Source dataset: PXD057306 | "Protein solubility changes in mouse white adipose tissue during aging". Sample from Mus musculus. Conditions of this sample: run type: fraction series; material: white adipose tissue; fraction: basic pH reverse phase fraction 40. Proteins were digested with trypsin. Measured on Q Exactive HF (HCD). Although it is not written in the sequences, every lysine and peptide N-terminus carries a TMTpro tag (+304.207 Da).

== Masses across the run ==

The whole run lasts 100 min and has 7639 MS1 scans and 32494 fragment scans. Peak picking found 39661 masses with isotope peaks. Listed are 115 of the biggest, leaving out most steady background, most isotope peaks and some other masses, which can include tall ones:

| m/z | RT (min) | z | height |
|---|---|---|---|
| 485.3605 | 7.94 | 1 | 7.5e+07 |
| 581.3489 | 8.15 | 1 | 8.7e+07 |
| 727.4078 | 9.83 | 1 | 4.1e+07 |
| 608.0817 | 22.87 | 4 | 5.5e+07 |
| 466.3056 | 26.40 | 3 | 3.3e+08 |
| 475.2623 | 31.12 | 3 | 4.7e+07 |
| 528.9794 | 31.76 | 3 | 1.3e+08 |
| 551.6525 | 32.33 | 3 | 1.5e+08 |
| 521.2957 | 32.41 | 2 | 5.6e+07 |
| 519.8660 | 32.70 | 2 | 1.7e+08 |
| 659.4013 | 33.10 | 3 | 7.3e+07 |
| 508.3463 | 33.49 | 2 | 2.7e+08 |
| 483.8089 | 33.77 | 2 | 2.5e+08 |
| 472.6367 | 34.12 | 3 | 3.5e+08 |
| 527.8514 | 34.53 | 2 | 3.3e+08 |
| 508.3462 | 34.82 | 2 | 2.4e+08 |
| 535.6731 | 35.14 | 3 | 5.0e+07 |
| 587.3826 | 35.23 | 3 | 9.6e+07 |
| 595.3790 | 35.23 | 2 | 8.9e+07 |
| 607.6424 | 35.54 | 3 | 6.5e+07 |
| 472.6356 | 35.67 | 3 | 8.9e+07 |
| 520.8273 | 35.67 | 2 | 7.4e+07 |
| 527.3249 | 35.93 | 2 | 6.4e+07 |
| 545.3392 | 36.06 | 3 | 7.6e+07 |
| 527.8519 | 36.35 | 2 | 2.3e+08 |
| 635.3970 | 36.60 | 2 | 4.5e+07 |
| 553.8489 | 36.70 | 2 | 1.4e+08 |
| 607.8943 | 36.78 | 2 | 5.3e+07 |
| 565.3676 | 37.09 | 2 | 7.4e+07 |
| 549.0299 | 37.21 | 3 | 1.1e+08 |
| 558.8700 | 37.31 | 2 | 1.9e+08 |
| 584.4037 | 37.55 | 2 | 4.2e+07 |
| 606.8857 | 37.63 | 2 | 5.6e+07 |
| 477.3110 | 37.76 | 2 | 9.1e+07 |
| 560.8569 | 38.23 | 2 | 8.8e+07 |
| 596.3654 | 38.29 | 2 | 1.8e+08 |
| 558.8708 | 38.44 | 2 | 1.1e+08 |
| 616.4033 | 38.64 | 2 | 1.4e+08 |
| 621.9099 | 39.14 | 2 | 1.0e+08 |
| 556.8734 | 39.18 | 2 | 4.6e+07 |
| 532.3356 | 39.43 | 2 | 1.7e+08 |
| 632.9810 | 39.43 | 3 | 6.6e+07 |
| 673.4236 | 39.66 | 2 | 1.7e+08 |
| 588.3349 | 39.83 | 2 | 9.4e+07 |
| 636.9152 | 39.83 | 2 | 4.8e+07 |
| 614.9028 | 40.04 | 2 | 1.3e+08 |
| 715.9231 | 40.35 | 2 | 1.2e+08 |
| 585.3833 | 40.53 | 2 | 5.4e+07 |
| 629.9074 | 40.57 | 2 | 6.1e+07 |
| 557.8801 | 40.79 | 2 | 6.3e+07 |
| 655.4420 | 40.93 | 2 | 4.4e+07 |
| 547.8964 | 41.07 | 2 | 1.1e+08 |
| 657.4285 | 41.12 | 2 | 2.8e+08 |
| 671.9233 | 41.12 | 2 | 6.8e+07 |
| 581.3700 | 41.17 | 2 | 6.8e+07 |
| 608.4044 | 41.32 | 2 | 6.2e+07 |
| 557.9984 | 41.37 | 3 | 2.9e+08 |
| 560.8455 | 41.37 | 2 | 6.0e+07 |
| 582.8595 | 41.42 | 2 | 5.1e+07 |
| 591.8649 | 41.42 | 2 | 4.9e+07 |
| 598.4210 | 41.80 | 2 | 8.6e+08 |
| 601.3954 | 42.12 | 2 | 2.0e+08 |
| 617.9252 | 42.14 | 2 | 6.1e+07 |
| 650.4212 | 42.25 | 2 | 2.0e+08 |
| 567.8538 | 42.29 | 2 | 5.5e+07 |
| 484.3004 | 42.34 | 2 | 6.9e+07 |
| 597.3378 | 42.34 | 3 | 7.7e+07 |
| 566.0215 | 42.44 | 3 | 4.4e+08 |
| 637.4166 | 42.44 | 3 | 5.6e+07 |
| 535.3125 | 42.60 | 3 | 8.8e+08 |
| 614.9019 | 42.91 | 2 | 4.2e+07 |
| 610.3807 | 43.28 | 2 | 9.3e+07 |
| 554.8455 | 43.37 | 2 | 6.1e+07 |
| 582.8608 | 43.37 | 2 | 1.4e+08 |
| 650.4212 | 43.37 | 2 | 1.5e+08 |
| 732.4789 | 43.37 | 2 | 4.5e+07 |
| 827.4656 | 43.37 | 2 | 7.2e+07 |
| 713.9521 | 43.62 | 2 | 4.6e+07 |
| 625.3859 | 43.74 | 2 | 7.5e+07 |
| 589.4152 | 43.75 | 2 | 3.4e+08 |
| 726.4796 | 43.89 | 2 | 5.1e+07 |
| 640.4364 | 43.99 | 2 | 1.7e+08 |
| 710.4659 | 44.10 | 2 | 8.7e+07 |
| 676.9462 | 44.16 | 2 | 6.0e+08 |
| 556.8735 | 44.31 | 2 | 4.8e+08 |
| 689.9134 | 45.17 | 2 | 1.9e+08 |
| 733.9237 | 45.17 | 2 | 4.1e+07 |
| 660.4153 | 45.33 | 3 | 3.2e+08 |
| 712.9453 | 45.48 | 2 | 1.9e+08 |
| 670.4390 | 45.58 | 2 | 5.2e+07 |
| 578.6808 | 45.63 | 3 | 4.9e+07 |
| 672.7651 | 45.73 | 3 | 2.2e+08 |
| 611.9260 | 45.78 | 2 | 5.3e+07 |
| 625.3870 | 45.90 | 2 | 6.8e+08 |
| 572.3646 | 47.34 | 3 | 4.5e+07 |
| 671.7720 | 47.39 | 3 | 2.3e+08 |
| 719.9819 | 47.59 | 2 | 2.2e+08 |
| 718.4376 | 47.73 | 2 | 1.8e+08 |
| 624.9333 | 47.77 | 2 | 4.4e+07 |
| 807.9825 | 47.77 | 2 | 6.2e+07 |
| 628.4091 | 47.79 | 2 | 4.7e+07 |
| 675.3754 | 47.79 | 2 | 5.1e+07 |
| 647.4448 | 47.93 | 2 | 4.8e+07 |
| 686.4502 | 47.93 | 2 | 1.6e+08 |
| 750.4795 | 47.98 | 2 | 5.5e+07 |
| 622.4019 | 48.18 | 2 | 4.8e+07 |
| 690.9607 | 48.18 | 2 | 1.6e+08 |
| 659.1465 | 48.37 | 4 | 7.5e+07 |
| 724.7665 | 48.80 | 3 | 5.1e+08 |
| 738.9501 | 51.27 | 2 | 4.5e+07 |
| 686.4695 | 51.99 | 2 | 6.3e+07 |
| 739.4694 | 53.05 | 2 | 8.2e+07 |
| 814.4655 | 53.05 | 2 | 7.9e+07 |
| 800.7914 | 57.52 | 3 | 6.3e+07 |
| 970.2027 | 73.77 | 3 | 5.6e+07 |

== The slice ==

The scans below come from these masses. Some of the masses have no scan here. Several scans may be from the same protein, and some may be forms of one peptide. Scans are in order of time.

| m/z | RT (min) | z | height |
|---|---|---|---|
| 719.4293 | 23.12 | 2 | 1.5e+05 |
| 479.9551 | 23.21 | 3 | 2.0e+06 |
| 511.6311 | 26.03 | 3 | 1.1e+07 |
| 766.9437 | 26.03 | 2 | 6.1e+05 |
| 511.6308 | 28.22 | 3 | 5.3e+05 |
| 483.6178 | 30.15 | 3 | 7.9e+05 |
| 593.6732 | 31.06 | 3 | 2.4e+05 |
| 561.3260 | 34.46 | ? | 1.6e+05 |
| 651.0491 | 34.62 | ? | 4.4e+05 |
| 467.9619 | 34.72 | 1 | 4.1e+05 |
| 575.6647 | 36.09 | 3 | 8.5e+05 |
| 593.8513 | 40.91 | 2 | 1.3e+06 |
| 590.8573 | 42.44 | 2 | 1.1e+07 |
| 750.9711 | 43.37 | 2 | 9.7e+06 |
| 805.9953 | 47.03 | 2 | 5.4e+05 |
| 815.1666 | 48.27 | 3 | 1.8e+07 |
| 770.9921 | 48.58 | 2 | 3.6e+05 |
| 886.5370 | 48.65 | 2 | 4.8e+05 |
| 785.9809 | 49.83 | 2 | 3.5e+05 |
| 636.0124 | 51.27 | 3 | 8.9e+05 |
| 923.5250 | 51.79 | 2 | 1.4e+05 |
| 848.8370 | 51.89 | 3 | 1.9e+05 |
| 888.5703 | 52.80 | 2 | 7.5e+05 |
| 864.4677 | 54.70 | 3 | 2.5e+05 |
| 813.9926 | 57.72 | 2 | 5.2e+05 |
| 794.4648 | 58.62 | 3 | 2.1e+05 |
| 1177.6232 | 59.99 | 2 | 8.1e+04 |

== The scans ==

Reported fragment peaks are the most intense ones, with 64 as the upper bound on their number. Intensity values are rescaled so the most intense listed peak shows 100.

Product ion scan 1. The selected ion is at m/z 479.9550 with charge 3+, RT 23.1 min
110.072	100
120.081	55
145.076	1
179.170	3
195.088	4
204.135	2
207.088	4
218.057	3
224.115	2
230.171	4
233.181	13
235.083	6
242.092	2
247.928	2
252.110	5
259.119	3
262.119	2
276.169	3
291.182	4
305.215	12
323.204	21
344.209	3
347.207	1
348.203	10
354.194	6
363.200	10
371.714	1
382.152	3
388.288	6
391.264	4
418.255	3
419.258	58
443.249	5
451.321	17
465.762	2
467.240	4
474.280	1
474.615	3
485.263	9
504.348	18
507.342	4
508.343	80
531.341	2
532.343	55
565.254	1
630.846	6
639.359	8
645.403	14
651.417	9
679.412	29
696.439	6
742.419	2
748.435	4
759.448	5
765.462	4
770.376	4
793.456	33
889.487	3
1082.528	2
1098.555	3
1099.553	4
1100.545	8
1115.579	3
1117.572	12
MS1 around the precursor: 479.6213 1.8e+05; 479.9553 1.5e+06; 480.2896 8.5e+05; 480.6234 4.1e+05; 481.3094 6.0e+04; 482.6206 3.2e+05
Top candidate: NLFNHGK, 0.99
Peaks accounted for: H immonium at 110.072; y2 at 508.343; b1 at 419.258; b2 at 532.343; F immonium at 120.081; b4 at 793.456; b3 at 679.412; y3^2+ at 323.204; a2 at 504.348; y1 at 451.321; y3 at 645.403; cleaved tag at 305.215; b6-H2O^2+ at 485.263; a3 at 651.417; internal NH at 252.110; y4 at 759.448; a4 at 765.462; a1 at 391.264; internal HG at 195.088; y5-NH3 at 889.487; internal FN at 262.119; b5^2+ at 465.762; internal NH-CO at 224.115; y4-NH3 at 742.419; y4-NH3^2+ at 371.714; parent-NH3^3+ at 474.280

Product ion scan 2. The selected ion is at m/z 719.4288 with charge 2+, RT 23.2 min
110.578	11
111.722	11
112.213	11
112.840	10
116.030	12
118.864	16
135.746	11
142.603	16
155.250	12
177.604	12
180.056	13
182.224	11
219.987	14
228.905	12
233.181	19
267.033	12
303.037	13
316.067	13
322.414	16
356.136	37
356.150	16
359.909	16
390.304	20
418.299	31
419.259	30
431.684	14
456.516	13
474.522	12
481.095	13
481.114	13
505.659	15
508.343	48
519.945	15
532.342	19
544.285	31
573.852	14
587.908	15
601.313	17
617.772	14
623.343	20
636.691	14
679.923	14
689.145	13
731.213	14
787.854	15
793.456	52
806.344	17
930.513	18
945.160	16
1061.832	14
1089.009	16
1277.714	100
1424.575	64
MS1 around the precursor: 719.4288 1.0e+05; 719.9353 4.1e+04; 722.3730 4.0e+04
The same neutral mass as scan 1, in a different charge state and at about the same time. Recurring here: that scan's b1, b2, b4 and y2.
Top candidate: NLFNHGK, 0.90
Peaks accounted for: b4 at 793.456; y2 at 508.343; b1 at 419.259; b2 at 532.342; b5 at 930.513

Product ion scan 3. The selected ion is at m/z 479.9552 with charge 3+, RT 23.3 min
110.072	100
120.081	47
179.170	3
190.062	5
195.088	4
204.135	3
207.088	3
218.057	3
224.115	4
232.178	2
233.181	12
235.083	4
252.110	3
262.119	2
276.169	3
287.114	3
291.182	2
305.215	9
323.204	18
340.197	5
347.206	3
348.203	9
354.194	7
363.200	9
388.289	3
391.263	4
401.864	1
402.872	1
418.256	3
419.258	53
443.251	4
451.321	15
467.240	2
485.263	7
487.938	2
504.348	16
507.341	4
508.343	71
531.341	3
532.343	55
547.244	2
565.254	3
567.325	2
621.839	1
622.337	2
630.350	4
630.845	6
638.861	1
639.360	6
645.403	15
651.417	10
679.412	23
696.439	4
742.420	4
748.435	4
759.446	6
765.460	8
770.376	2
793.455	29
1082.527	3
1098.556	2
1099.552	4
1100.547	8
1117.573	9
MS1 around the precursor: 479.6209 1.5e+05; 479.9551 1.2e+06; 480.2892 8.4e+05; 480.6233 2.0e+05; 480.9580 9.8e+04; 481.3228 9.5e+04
Same precursor as scan 1 and at about the same time. Shared peaks include that scan's b2, b3, b4, y1, y2, y3, y3^2+ and y4.
Top candidate: NLFNHGK, 0.99
Peaks accounted for: H immonium at 110.072; y2 at 508.343; b2 at 532.343; b1 at 419.258; F immonium at 120.081; b4 at 793.455; b3 at 679.412; y3^2+ at 323.204; a2 at 504.348; y1 at 451.321; y3 at 645.403; a3 at 651.417; cleaved tag at 305.215; a4 at 765.460; b6-H2O^2+ at 485.263; y4 at 759.446; a1 at 391.263; internal HG at 195.088; internal NH-CO at 224.115; y4-NH3 at 742.420; internal NH at 252.110; internal FN at 262.119

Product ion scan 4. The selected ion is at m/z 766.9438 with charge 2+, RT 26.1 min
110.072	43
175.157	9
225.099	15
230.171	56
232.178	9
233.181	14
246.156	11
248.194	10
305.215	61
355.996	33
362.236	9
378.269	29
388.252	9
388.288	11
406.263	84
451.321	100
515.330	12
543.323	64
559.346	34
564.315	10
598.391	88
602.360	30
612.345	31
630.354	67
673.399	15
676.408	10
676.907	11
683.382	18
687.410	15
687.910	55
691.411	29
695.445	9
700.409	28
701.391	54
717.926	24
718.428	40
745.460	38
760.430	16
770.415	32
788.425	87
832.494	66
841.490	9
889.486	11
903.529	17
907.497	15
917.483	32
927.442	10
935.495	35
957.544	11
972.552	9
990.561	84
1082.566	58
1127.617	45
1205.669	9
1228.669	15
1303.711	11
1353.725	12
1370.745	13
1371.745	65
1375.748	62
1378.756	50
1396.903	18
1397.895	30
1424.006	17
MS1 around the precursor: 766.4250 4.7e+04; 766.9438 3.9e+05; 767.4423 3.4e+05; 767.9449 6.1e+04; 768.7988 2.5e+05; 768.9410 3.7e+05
Top candidate: THSASFFK, 0.99
Peaks accounted for: y1 at 451.321; y2 at 598.391; b5 at 788.425; y6 at 990.561; b1 at 406.263; b3 at 630.354; y4 at 832.494; b2 at 543.323; cleaved tag at 305.215; b7 at 1082.566; b4 at 701.391; y7 at 1127.617; H immonium at 110.072; y3 at 745.460; b6 at 935.495; b5-H2O at 770.415; b6-H2O at 917.483; b3-H2O at 612.345; a3 at 602.360; a1 at 378.269; b4-H2O at 683.382; y5 at 903.529; a5 at 760.430; a6 at 907.497; internal HS at 225.099; a4 at 673.399; a2 at 515.330; y7^2+ at 564.315; y6-H2O at 972.552

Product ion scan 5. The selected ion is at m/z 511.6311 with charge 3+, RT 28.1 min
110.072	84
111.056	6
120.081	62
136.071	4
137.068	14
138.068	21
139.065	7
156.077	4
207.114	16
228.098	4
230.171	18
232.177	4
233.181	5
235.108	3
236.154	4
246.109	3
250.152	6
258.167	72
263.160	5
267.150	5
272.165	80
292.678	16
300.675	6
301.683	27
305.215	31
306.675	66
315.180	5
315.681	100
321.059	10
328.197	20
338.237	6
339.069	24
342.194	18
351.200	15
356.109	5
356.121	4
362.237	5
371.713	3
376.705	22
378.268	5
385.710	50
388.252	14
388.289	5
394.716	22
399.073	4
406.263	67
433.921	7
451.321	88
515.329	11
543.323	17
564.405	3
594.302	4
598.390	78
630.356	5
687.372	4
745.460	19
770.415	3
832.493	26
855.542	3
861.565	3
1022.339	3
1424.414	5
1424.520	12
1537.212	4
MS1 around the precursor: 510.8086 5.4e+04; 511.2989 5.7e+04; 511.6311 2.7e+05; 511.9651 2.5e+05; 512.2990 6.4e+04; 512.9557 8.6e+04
Same neutral mass as scan 4, in a different charge state, but 2 min later. Recurring here: scan 4's b1, b2, b3, y1, y2, y3 and y4.
Top candidate: THSASFFK, 0.99
Peaks accounted for: b3^2+ at 315.681; y1 at 451.321; H immonium at 110.072; b2^2+ at 272.165; y2 at 598.390; b1 at 406.263; b3-H2O^2+ at 306.675; F immonium at 120.081; b5-H2O^2+ at 385.710; cleaved tag at 305.215; y4 at 832.493; b5^2+ at 394.716; y3 at 745.460; b4-H2O^2+ at 342.194; b2 at 543.323; internal SF-CO at 207.114; b4^2+ at 351.200; a2 at 515.329; a1 at 378.268; b3 at 630.356; b2-H2O^2+ at 263.160; internal SAS-H2O at 228.098; internal SAS at 246.109; b5-H2O at 770.415; internal SF at 235.108

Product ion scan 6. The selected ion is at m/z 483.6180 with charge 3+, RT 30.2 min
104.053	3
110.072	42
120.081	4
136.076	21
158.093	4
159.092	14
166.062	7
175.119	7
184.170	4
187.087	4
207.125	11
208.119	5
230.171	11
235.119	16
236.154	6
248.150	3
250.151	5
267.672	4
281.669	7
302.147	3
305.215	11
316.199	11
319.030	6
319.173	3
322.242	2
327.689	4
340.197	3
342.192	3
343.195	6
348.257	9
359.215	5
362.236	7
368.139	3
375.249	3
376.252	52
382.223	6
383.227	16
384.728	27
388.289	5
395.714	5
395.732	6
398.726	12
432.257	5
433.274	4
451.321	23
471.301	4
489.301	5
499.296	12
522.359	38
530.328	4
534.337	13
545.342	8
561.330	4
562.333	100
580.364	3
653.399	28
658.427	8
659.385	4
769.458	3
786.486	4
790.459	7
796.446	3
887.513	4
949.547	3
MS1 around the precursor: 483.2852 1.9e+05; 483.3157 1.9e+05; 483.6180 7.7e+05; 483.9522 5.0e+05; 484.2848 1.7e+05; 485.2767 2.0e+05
Top candidate: AWPHMAK, 0.99
Peaks accounted for: b2 at 562.333; b1 at 376.252; H immonium at 110.072; y2 at 522.359; y3 at 653.399; y1 at 451.321; internal PH at 235.119; W immonium at 159.092; a2 at 534.337; b4^2+ at 398.726; cleaved tag at 305.215; internal PH-CO at 207.125; a1 at 348.257; y4 at 790.459; y4^2+ at 395.732; b3 at 659.385; y5 at 887.513; b4 at 796.446; M immonium at 104.053

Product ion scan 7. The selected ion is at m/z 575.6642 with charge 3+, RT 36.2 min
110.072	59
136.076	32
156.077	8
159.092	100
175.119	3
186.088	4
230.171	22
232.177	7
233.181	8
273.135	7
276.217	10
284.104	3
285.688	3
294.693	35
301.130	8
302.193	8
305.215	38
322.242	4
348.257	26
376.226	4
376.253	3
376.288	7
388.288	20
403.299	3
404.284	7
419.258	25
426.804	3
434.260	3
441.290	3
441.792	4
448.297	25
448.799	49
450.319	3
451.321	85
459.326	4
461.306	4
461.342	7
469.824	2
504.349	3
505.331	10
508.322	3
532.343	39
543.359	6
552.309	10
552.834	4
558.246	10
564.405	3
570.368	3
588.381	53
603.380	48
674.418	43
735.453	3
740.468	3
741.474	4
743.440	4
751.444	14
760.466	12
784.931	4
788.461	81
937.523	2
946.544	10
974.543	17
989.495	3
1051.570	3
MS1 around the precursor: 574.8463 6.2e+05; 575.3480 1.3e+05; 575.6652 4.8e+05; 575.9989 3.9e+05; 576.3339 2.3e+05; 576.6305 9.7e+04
Top candidate: NLAANWYHK, 0.99
Peaks accounted for: W immonium at 159.092; y1 at 451.321; b5 at 788.461; H immonium at 110.072; y2 at 588.381; b3 at 603.380; b4 at 674.418; b2 at 532.343; cleaved tag at 305.215; y2^2+ at 294.693; Y immonium at 136.076; b1 at 419.258; b6 at 974.543; y3 at 751.444; a5 at 760.466; a6 at 946.544; internal NW at 301.130; internal NW-CO at 273.135; y3^2+ at 376.226; internal AN at 186.088; y2-H2O at 570.368; a2 at 504.349; y5 at 1051.570; y4 at 937.523

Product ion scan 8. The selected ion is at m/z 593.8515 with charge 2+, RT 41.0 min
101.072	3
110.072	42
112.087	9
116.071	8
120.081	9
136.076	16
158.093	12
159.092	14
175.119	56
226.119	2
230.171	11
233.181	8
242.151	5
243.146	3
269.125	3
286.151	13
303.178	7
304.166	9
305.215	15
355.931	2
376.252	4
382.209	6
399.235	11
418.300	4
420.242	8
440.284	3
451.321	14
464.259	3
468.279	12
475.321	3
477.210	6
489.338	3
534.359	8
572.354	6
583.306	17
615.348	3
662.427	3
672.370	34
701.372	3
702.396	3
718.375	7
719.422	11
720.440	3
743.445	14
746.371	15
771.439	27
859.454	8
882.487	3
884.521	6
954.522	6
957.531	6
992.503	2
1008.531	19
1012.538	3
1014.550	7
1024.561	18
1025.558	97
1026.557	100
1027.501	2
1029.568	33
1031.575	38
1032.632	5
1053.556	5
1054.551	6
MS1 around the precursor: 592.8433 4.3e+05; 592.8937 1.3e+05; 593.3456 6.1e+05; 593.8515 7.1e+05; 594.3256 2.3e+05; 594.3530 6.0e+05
Top candidate: YFGVLQR, 0.99
Peaks accounted for: y1 at 175.119; b3 at 672.370; b4 at 771.439; Y immonium at 136.076; cleaved tag at 305.215; a4 at 743.445; y2-NH3 at 286.151; y1-NH3 at 158.093; b1 at 468.279; y6 at 719.422; y3-NH3 at 399.235; F immonium at 120.081; internal FGV at 304.166; R-NH3 immonium at 112.087; y2 at 303.178; b5 at 884.521; y5 at 572.354; y6-NH3 at 702.396; a1 at 440.284; Q immonium at 101.072; b2 at 615.348

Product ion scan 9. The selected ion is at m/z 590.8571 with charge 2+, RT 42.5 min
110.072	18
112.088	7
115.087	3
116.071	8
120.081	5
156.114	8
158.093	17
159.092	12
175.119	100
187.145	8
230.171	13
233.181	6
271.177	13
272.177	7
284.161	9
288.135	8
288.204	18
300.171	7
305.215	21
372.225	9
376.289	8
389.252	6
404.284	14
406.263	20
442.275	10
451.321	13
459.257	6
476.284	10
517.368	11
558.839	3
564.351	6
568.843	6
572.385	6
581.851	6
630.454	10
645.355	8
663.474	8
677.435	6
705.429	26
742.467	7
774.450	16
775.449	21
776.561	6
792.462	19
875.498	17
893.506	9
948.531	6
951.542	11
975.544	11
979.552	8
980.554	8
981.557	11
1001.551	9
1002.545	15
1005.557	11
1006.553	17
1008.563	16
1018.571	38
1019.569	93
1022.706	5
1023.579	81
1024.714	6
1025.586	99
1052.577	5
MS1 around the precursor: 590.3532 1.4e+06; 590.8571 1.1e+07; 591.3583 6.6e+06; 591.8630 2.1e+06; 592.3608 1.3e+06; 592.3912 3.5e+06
Top candidate: TWLSTIR, 0.98
Peaks accounted for: y1 at 175.119; b3 at 705.429; y6 at 775.449; cleaved tag at 305.215; b1 at 406.263; b4 at 792.462; y2 at 288.204; b5-H2O at 875.498; y1-NH3 at 158.093; b4-H2O at 774.450; y2-NH3 at 271.177; W immonium at 159.092; y4 at 476.284; b5 at 893.506; y3-NH3 at 372.225; R-NH3 immonium at 112.088; y4-NH3 at 459.257; a3 at 677.435; y3 at 389.252; a2 at 564.351; parent-H2O^2+ at 581.851

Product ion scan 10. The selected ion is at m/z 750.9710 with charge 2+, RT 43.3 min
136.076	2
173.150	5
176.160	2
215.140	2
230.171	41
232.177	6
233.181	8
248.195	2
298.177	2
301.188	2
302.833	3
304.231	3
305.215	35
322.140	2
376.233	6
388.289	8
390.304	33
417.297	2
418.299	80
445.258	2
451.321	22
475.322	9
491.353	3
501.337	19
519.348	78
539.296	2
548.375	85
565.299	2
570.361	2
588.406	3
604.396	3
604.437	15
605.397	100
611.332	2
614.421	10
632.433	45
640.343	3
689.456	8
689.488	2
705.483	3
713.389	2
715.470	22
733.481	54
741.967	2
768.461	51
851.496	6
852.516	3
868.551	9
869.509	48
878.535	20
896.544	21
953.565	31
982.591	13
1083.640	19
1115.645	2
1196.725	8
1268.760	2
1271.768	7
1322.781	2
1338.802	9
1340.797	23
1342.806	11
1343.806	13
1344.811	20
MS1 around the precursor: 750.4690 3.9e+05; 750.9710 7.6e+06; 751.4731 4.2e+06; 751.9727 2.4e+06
Top candidate: LTITYGPK, 0.99
Peaks accounted for: y3 at 605.397; y2 at 548.375; b1 at 418.299; b2 at 519.348; b4 at 733.481; y4 at 768.461; y5 at 869.509; b3 at 632.433; cleaved tag at 305.215; a1 at 390.304; b6 at 953.565; y1 at 451.321; b4-H2O at 715.470; b5 at 896.544; b5-H2O at 878.535; y7 at 1083.640; b2-H2O at 501.337; a3 at 604.437; y6 at 982.591; b3-H2O at 614.421; a5 at 868.551; y5-H2O at 851.496; a4 at 705.483; a2 at 491.353; internal TI at 215.140; Y immonium at 136.076; internal TYG at 322.140; parent-H2O^2+ at 741.967

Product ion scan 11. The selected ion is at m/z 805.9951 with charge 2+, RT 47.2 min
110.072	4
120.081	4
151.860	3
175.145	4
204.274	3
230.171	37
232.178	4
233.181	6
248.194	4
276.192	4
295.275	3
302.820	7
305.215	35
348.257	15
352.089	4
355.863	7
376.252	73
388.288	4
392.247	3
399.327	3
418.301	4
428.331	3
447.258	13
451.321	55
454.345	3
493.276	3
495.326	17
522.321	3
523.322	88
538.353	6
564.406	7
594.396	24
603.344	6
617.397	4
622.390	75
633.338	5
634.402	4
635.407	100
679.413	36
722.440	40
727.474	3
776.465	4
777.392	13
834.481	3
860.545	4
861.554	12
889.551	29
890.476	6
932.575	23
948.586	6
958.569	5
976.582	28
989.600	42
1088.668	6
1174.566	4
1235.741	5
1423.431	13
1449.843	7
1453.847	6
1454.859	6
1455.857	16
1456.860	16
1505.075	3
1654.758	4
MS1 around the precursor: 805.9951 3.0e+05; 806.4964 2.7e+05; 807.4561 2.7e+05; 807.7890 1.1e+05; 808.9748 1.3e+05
Top candidate: AFVGPLSPSK, 0.99
Peaks accounted for: y3 at 635.407; b2 at 523.322; b3 at 622.390; b1 at 376.252; y1 at 451.321; y7 at 989.600; y4 at 722.440; b4 at 679.413; cleaved tag at 305.215; b6 at 889.551; b7 at 976.582; a3 at 594.396; y6 at 932.575; a2 at 495.326; a1 at 348.257; a6 at 861.554; y2 at 538.353; y8 at 1088.668; a7 at 948.586; y9 at 1235.741; b7-H2O at 958.569; F immonium at 120.081; y3-H2O at 617.397; b5 at 776.465

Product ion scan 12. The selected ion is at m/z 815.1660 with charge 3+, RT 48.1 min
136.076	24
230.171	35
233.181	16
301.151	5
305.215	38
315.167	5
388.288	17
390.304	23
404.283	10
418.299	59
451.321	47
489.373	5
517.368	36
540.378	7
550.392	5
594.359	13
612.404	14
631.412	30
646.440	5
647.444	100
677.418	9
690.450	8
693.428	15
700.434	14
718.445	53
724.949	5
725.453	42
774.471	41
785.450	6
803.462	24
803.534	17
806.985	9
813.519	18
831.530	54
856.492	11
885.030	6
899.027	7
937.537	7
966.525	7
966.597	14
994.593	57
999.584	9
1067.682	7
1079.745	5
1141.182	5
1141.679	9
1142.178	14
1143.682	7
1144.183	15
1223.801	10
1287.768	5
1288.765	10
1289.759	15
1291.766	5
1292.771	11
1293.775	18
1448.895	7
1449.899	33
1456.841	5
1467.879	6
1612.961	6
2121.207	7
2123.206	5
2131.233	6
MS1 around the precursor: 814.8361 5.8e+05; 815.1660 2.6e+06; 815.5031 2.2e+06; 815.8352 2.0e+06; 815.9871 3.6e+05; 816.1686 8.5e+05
Top candidate: LVNSLYPEGSKPVK, 0.99
Peaks accounted for: y3 at 647.444; b1 at 418.299; b6 at 994.593; b5 at 831.530; b4 at 718.445; y1 at 451.321; y8^2+ at 725.453; cleaved tag at 305.215; b2 at 517.368; y8 at 1449.899; b3 at 631.412; internal PEGSK at 803.462; Y immonium at 136.076; a1 at 390.304; b5-H2O at 813.519; a5 at 803.534; a6 at 966.597; b4-H2O at 700.434; y6^2+ at 612.404; y6 at 1223.801; y9^2+ at 806.985; a4 at 690.450; b11^2+ at 899.027; y4^2+ at 540.378; y9 at 1612.961; internal VNS at 301.151; internal NSL at 315.167; a2 at 489.373; y2 at 550.392; y4 at 1079.745

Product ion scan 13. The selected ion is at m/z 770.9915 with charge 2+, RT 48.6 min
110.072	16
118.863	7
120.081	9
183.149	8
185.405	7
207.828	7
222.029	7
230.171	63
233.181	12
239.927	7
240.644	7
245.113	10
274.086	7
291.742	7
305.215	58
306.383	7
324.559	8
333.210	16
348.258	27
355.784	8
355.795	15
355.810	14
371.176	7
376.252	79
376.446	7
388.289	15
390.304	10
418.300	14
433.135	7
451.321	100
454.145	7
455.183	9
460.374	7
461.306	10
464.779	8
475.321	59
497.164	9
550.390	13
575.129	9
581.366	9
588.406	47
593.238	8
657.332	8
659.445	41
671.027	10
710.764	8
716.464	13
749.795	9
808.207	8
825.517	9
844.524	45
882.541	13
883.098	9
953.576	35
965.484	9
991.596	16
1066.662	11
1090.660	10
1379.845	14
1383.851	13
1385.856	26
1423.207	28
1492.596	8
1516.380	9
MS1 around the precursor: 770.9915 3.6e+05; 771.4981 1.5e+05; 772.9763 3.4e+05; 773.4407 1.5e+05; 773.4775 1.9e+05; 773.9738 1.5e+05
Top candidate: AVLAGQFVK, 0.99
Peaks accounted for: y1 at 451.321; b1 at 376.252; b2 at 475.321; cleaved tag at 305.215; b3 at 588.406; b6 at 844.524; b4 at 659.445; y6 at 953.576; a1 at 348.258; b7 at 991.596; b5 at 716.464; y5 at 882.541; y2 at 550.390; y7 at 1066.662; b8 at 1090.660; y4 at 825.517; F immonium at 120.081

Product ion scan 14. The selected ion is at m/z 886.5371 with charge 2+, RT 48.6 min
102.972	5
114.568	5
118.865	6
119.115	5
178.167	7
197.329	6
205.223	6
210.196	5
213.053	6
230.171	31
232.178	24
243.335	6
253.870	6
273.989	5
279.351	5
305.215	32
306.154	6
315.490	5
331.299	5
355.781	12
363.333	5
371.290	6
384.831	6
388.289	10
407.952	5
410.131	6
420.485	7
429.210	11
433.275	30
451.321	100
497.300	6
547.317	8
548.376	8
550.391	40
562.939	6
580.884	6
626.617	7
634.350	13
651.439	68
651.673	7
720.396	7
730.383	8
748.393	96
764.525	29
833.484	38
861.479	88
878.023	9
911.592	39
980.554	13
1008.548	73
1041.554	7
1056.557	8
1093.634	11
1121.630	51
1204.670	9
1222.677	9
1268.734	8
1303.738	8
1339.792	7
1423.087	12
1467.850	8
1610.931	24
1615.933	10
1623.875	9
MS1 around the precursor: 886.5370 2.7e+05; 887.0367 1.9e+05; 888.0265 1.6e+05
Top candidate: QGGSNIFITVK, 0.99
Peaks accounted for: y1 at 451.321; b5 at 748.393; b6 at 861.479; b7 at 1008.548; y3 at 651.439; b8 at 1121.630; y2 at 550.391; y5 at 911.592; a6 at 833.484; cleaved tag at 305.215; b1 at 433.275; y4 at 764.525; a7 at 980.554; b4 at 634.350; a8 at 1093.634; b9 at 1222.677; b9-H2O at 1204.670; parent-NH3^2+ at 878.023; b5-H2O at 730.383; b10-H2O at 1303.738; b3 at 547.317; a5 at 720.396; y10 at 1339.792

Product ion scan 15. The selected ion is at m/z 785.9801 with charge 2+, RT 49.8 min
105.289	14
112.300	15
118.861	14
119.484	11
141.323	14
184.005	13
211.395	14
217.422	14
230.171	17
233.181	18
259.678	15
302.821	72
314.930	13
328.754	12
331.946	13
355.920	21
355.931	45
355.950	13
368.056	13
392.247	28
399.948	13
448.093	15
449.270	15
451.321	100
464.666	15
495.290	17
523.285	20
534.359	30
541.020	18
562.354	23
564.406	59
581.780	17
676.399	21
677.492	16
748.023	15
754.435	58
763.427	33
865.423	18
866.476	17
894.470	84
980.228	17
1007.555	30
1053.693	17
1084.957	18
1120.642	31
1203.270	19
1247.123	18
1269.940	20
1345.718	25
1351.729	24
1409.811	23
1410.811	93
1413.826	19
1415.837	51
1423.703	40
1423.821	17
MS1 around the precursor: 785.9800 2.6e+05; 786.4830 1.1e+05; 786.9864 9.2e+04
Top candidate: SGINSMLLK, 0.99
Peaks accounted for: y1 at 451.321; b6 at 894.470; y2 at 564.406; b5 at 763.427; b8 at 1120.642; b7 at 1007.555; a3 at 534.359; b1 at 392.247; b3 at 562.354; b4 at 676.399; a6 at 866.476; y3 at 677.492; b2 at 449.270

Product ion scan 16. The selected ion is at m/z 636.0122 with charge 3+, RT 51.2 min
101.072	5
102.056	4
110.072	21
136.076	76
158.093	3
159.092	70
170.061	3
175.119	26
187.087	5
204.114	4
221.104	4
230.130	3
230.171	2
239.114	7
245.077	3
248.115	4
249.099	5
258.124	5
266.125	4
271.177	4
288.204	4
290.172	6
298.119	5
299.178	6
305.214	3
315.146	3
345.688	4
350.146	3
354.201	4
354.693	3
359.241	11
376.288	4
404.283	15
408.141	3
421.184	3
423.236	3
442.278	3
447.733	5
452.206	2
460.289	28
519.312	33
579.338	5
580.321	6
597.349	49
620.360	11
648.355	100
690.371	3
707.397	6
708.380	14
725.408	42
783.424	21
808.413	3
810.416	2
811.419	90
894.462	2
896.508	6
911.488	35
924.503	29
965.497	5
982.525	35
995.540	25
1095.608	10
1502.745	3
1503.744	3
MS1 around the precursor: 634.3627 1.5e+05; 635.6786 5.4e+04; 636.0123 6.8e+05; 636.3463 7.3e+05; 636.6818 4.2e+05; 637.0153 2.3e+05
Top candidate: VDEYLAWQHTALR, 0.99
Peaks accounted for: b3 at 648.355; b4 at 811.419; Y immonium at 136.076; W immonium at 159.092; y5 at 597.349; y6 at 725.408; y8 at 982.525; y7 at 911.488; b2 at 519.312; b5 at 924.503; y4 at 460.289; y1 at 175.119; b6 at 995.540; a4 at 783.424; H immonium at 110.072; b1 at 404.283; y6-NH3 at 708.380; a3 at 620.360; y3 at 359.241; y9 at 1095.608; internal HT at 239.114; y5^2+ at 299.178; y6-H2O at 707.397; y5-NH3 at 580.321; a5 at 896.508; y5-H2O^2+ at 290.172; y5-H2O at 579.338; internal AW at 258.124; y7-NH3^2+ at 447.733; Q immonium at 101.072; y8-NH3 at 965.497; internal HT-H2O at 221.104; internal QH at 266.125; a1 at 376.288; y2-NH3 at 271.177; y6-H2O^2+ at 354.201; y2 at 288.204; E immonium at 102.056; internal HTAL at 423.236; internal WQ at 315.146; internal DE at 245.077; y12 M+1 at 1503.744; y6-NH3^2+ at 354.693; internal AW-CO at 230.130; cleaved tag at 305.214; y1-NH3 at 158.093; y4-H2O at 442.278; internal DEY at 408.141; y12 at 1502.745; y7-NH3 at 894.462; internal WQH at 452.206

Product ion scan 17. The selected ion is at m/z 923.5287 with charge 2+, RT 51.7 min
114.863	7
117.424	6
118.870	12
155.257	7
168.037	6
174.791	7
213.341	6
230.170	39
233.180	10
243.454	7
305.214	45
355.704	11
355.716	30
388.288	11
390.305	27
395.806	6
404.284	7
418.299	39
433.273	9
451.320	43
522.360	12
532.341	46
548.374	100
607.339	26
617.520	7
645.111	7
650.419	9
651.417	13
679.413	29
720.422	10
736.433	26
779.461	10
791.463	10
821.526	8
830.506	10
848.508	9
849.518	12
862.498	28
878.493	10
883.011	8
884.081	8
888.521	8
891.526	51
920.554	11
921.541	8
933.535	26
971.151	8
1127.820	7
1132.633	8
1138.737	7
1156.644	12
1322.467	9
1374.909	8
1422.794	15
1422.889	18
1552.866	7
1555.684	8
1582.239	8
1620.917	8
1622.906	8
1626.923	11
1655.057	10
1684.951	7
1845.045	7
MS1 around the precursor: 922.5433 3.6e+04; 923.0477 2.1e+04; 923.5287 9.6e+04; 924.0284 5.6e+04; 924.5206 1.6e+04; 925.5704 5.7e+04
Top candidate: LNFGLAM(+15.99)EQAK, 0.99
Peaks accounted for: parent-CH4SO^2+ at 891.526; b2 at 532.341; cleaved tag at 305.214; y1 at 451.320; b1 at 418.299; b3 at 679.413; y5-CH4SO at 862.498; a1 at 390.305; y6-CH4SO at 933.535; b4 at 736.433; a3 at 651.417; y2 at 522.360; b5 at 849.518; b6 at 920.554; y4 at 779.461; y3 at 650.419; a5 at 821.526; b8-CH4SO at 1132.633

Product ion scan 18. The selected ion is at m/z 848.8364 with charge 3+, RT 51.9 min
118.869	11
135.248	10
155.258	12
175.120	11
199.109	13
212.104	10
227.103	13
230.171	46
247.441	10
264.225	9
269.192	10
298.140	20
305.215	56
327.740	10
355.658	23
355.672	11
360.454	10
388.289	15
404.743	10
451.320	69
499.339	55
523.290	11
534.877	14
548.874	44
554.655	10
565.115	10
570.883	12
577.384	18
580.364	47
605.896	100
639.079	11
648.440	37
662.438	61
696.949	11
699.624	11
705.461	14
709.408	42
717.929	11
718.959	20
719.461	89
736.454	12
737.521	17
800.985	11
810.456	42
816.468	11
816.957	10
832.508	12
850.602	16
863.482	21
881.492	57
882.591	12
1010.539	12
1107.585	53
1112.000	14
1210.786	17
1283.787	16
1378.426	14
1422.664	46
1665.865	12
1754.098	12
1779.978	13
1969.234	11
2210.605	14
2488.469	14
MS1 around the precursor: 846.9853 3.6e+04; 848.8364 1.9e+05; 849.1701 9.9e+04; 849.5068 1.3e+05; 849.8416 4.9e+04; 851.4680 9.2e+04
Top candidate: KIFVGGLNPEATEEK, 0.99
Peaks accounted for: b6^2+ at 605.896; b8^2+ at 719.461; y1 at 451.320; b7^2+ at 662.438; y5 at 881.492; cleaved tag at 305.215; b3^2+ at 499.339; y7 at 1107.585; y2 at 580.364; b4^2+ at 548.874; y3 at 709.408; y4 at 810.456; y5-H2O at 863.482; internal PEA at 298.140; b5^2+ at 577.384; b1 at 737.521; b6 at 1210.786; b2 at 850.602; internal PE at 227.103; internal PE-CO at 199.109; y6 at 1010.539; b10^2+ at 832.508; internal NP at 212.104

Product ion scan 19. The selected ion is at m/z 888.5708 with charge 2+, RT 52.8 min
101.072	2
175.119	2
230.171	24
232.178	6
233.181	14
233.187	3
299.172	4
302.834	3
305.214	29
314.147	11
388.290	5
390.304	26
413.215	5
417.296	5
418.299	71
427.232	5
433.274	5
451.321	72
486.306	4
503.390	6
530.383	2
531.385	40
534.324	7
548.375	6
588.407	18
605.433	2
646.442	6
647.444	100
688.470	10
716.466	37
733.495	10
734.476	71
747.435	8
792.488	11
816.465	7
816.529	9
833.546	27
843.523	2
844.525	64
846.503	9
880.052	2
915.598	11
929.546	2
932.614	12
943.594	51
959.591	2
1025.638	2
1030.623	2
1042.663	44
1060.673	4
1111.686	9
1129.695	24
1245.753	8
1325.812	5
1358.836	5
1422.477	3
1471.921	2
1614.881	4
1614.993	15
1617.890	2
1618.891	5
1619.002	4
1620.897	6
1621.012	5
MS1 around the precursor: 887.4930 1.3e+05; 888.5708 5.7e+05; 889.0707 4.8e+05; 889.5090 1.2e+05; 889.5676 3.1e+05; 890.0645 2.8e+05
Top candidate: LLGQQVVSPVK, 0.99
Peaks accounted for: y3 at 647.444; y1 at 451.321; y4 at 734.476; b1 at 418.299; b5 at 844.525; b6 at 943.594; b7 at 1042.663; b2 at 531.385; b4 at 716.466; cleaved tag at 305.214; y5 at 833.546; a1 at 390.304; b8 at 1129.695; b3 at 588.407; y6 at 932.614; a6 at 915.598; internal GQQ at 314.147; a4 at 688.470; b8-H2O at 1111.686; a5 at 816.529; y9 at 1245.753; a2 at 503.390; internal GQQV at 413.215; b10 at 1325.812; y10 at 1358.836; internal LGQQ at 427.232; y7 at 1060.673; internal LGQ at 299.172; Q immonium at 101.072; b7-NH3 at 1025.638; parent-NH3^2+ at 880.052

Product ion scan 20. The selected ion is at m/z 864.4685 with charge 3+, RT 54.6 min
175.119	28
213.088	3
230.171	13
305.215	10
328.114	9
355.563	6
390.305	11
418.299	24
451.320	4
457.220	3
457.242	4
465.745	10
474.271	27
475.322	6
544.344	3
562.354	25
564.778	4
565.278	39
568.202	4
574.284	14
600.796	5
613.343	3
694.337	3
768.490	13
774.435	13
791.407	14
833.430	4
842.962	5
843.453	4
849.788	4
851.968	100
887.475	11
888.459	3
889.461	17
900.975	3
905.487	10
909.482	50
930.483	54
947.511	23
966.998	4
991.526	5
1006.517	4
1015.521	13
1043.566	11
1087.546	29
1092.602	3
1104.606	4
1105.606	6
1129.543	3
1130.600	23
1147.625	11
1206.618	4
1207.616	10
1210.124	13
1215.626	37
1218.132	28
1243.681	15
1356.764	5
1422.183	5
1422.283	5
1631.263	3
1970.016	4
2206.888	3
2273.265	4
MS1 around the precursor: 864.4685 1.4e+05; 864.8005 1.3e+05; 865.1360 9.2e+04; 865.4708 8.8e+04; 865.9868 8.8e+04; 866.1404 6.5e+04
Top candidate: LGSPDDGNSALLSLPGYRPTTR, 0.90
Peaks accounted for: y16^2+ at 851.968; y8-NH3 at 930.483; y17^2+ at 909.482; y21^2+ at 1087.546; y1 at 175.119; y4 at 474.271; b3 at 562.354; b1 at 418.299; y8 at 947.511; y10-NH3 at 1130.600; b6 at 889.461; y11-NH3 at 1243.681; y19^2+ at 1015.521; b5 at 774.435; a1 at 390.305; y9-NH3 at 1043.566; y10 at 1147.625; y8-NH3^2+ at 465.745; cleaved tag at 305.215; internal PDD at 328.114; b2 at 475.322; y16-H2O^2+ at 842.962; y12-NH3 at 1356.764; y7-NH3 at 833.430; y16-NH3^2+ at 843.453; y19-H2O^2+ at 1006.517; y4-NH3 at 457.242; y18^2+ at 966.998; internal PD at 213.088; y17-NH3^2+ at 900.975; b3-H2O at 544.344; y5-NH3 at 613.343; b9-H2O at 1129.543

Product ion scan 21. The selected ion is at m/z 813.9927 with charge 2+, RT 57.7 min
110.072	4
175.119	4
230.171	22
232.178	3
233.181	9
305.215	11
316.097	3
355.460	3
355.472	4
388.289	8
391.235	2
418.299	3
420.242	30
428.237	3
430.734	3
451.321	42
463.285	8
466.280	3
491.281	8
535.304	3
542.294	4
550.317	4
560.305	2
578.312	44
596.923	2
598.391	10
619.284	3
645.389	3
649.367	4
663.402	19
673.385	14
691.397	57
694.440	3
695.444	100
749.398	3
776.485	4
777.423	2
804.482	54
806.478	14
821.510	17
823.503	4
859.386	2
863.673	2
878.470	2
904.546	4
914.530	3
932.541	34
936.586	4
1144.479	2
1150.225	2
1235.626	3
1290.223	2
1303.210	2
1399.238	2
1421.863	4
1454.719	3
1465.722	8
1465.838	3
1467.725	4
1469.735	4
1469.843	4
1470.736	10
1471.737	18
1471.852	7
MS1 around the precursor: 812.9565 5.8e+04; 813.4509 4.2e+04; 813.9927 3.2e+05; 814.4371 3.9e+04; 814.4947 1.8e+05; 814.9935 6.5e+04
Top candidate: DASLLQPFK, 0.99
Peaks accounted for: y3 at 695.444; b4 at 691.397; b5 at 804.482; b3 at 578.312; y1 at 451.321; b6 at 932.541; b1 at 420.242; a4 at 663.402; y4-NH3 at 806.478; b4-H2O at 673.385; cleaved tag at 305.215; y2 at 598.391; a2 at 463.285; b2 at 491.281; y5 at 936.586; a6 at 904.546; a3 at 550.317; a5 at 776.485; y4 at 823.503; b6-H2O at 914.530; b3-H2O at 560.305
Probable co-eluting peptide: SAWQTLNEFAR [z=2] - y1 at 175.119; b3 at 649.367; y6 at 749.398; b4 at 777.423; b5 at 878.470; y10 at 1235.626

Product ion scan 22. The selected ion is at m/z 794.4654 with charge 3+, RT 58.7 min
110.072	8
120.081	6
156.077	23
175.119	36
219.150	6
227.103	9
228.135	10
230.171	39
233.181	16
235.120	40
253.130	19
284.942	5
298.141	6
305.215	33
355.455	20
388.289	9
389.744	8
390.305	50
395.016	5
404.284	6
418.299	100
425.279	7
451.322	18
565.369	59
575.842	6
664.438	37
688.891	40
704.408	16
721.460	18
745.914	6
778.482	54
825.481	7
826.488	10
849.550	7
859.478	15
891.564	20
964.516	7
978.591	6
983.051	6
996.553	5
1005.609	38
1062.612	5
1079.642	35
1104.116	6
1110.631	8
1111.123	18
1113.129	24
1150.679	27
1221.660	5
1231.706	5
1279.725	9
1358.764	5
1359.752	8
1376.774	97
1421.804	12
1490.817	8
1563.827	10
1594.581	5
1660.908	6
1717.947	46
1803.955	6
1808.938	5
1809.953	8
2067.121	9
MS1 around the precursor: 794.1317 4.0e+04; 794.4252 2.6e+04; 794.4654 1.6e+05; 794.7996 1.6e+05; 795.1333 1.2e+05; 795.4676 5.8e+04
Top candidate: IFVGGLNPEATEEKIR, 0.99
Peaks accounted for: b1 at 418.299; y9 at 1376.774; b2 at 565.369; b5 at 778.482; a1 at 390.305; y13 at 1717.947; y9^2+ at 688.891; b7 at 1005.609; b3 at 664.438; y1 at 175.119; y6 at 1079.642; cleaved tag at 305.215; y7 at 1150.679; b6 at 891.564; b4 at 721.460; y13^2+ at 859.478; internal LN at 228.135; internal PE at 227.103; y8 at 1279.725; y10 at 1490.817; y9-NH3 at 1359.752; y4 at 849.550; y4^2+ at 425.279; y5 at 978.591; F immonium at 120.081; y7^2+ at 575.842; internal PEA at 298.141; y10^2+ at 745.914; b9 at 1231.706; y9-H2O at 1358.764; y6-NH3 at 1062.612

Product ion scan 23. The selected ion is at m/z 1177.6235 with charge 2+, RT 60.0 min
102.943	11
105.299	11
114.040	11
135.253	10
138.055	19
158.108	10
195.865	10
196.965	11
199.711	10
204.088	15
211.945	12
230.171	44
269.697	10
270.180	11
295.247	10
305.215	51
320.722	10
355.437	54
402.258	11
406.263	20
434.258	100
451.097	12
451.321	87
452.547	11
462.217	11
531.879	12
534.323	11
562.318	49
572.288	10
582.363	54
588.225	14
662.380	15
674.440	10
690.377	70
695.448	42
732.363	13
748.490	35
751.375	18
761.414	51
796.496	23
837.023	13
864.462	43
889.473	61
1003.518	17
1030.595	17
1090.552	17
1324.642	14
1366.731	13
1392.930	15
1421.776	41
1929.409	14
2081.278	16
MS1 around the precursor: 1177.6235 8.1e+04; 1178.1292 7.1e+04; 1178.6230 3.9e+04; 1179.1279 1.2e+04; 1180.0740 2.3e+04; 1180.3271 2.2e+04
Top candidate: EQQAQNSFSSFTLMK, 0.99
Peaks accounted for: b1 at 434.258; y1 at 451.321; b3 at 690.377; b5 at 889.473; y2 at 582.363; b4 at 761.414; cleaved tag at 305.215; b2 at 562.318; y3 at 695.448; y4 at 796.496; a1 at 406.263; b7 at 1090.552; b6 at 1003.518; y6 at 1030.595; a3 at 662.380; b9 at 1324.642; a2 at 534.323

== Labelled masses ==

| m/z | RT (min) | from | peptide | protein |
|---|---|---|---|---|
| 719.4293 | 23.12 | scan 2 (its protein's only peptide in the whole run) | NLFNHGK | Akap4 (rests on one peptide) |
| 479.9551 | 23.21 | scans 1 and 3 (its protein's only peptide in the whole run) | NLFNHGK | Akap4 (rests on one peptide) |
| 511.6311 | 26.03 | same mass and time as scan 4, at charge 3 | THSASFFK | glutathione transferase (G3UYJ7) |
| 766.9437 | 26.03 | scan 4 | THSASFFK | glutathione transferase (G3UYJ7) |
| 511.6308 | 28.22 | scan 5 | THSASFFK | glutathione transferase (G3UYJ7) |
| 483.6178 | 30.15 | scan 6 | AWPHMAK | Tkfc |
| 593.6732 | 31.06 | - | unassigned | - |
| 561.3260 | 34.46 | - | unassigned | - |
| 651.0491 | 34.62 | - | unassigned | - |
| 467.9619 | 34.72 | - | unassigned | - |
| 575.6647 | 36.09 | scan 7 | NLAANWYHK | Vps13c |
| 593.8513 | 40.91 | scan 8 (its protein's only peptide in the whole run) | YFGVLQR | Nrm (rests on one peptide) |
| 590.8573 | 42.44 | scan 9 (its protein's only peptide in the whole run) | TWLSTIR | Tapbp (rests on one peptide) |
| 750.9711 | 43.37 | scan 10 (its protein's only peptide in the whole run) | LTITYGPK | Fabp1 (rests on one peptide) |
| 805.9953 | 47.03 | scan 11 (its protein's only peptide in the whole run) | AFVGPLSPSK | Ankle2 (rests on one peptide) |
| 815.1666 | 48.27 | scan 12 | LVNSLYPEGSKPVK | Tagln |
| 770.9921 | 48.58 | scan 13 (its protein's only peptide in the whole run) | AVLAGQFVK | Malt1 (rests on one peptide) |
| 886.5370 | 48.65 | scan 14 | QGGSNIFITVK | Scn7a |
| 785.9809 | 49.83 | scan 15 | SGINSMLLK | Scn7a |
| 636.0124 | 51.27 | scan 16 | VDEYLAWQHTALR | glutathione transferase (G3UYJ7) |
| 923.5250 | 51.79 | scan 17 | LNFGLAM(+15.99)EQAK | Tkfc |
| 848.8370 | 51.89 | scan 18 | KIFVGGLNPEATEEK | Hnrnpab |
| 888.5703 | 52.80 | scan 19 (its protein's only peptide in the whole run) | LLGQQVVSPVK | Mcat (rests on one peptide) |
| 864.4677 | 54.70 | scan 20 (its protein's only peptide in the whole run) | LGSPDDGNSALLSLPGYRPTTR | Numa1 (rests on one peptide) |
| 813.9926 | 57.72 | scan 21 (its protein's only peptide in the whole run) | DASLLQPFK | Nadk (rests on one peptide) |
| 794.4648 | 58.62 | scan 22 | IFVGGLNPEATEEKIR | Hnrnpab |
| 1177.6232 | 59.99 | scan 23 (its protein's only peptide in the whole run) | EQQAQNSFSSFTLMK | Nagk (rests on one peptide) |

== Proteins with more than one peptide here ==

- Scans 4, 5 and 16: 2 peptides of glutathione transferase (Gm20441, G3UYJ7). These scans cover residues 94-106 and 215-222 of its 252 residues.
- Scans 6 and 17: 2 peptides of Triokinase/FMN cyclase (Tkfc, Q8VC30). These scans cover residues 116-126 and 335-341 of its 578 residues.
- Scans 14 and 15: 2 peptides of Sodium channel protein type 7 subunit alpha (Scn7a, B1AYL1). These scans cover residues 756-764 and 1203-1213 of its 1681 residues.
- Scans 18 and 22: 2 peptides of Heterogeneous nuclear ribonucleoprotein A/B (Hnrnpab, Q99020). These scans cover residues 160-176 of its 285 residues.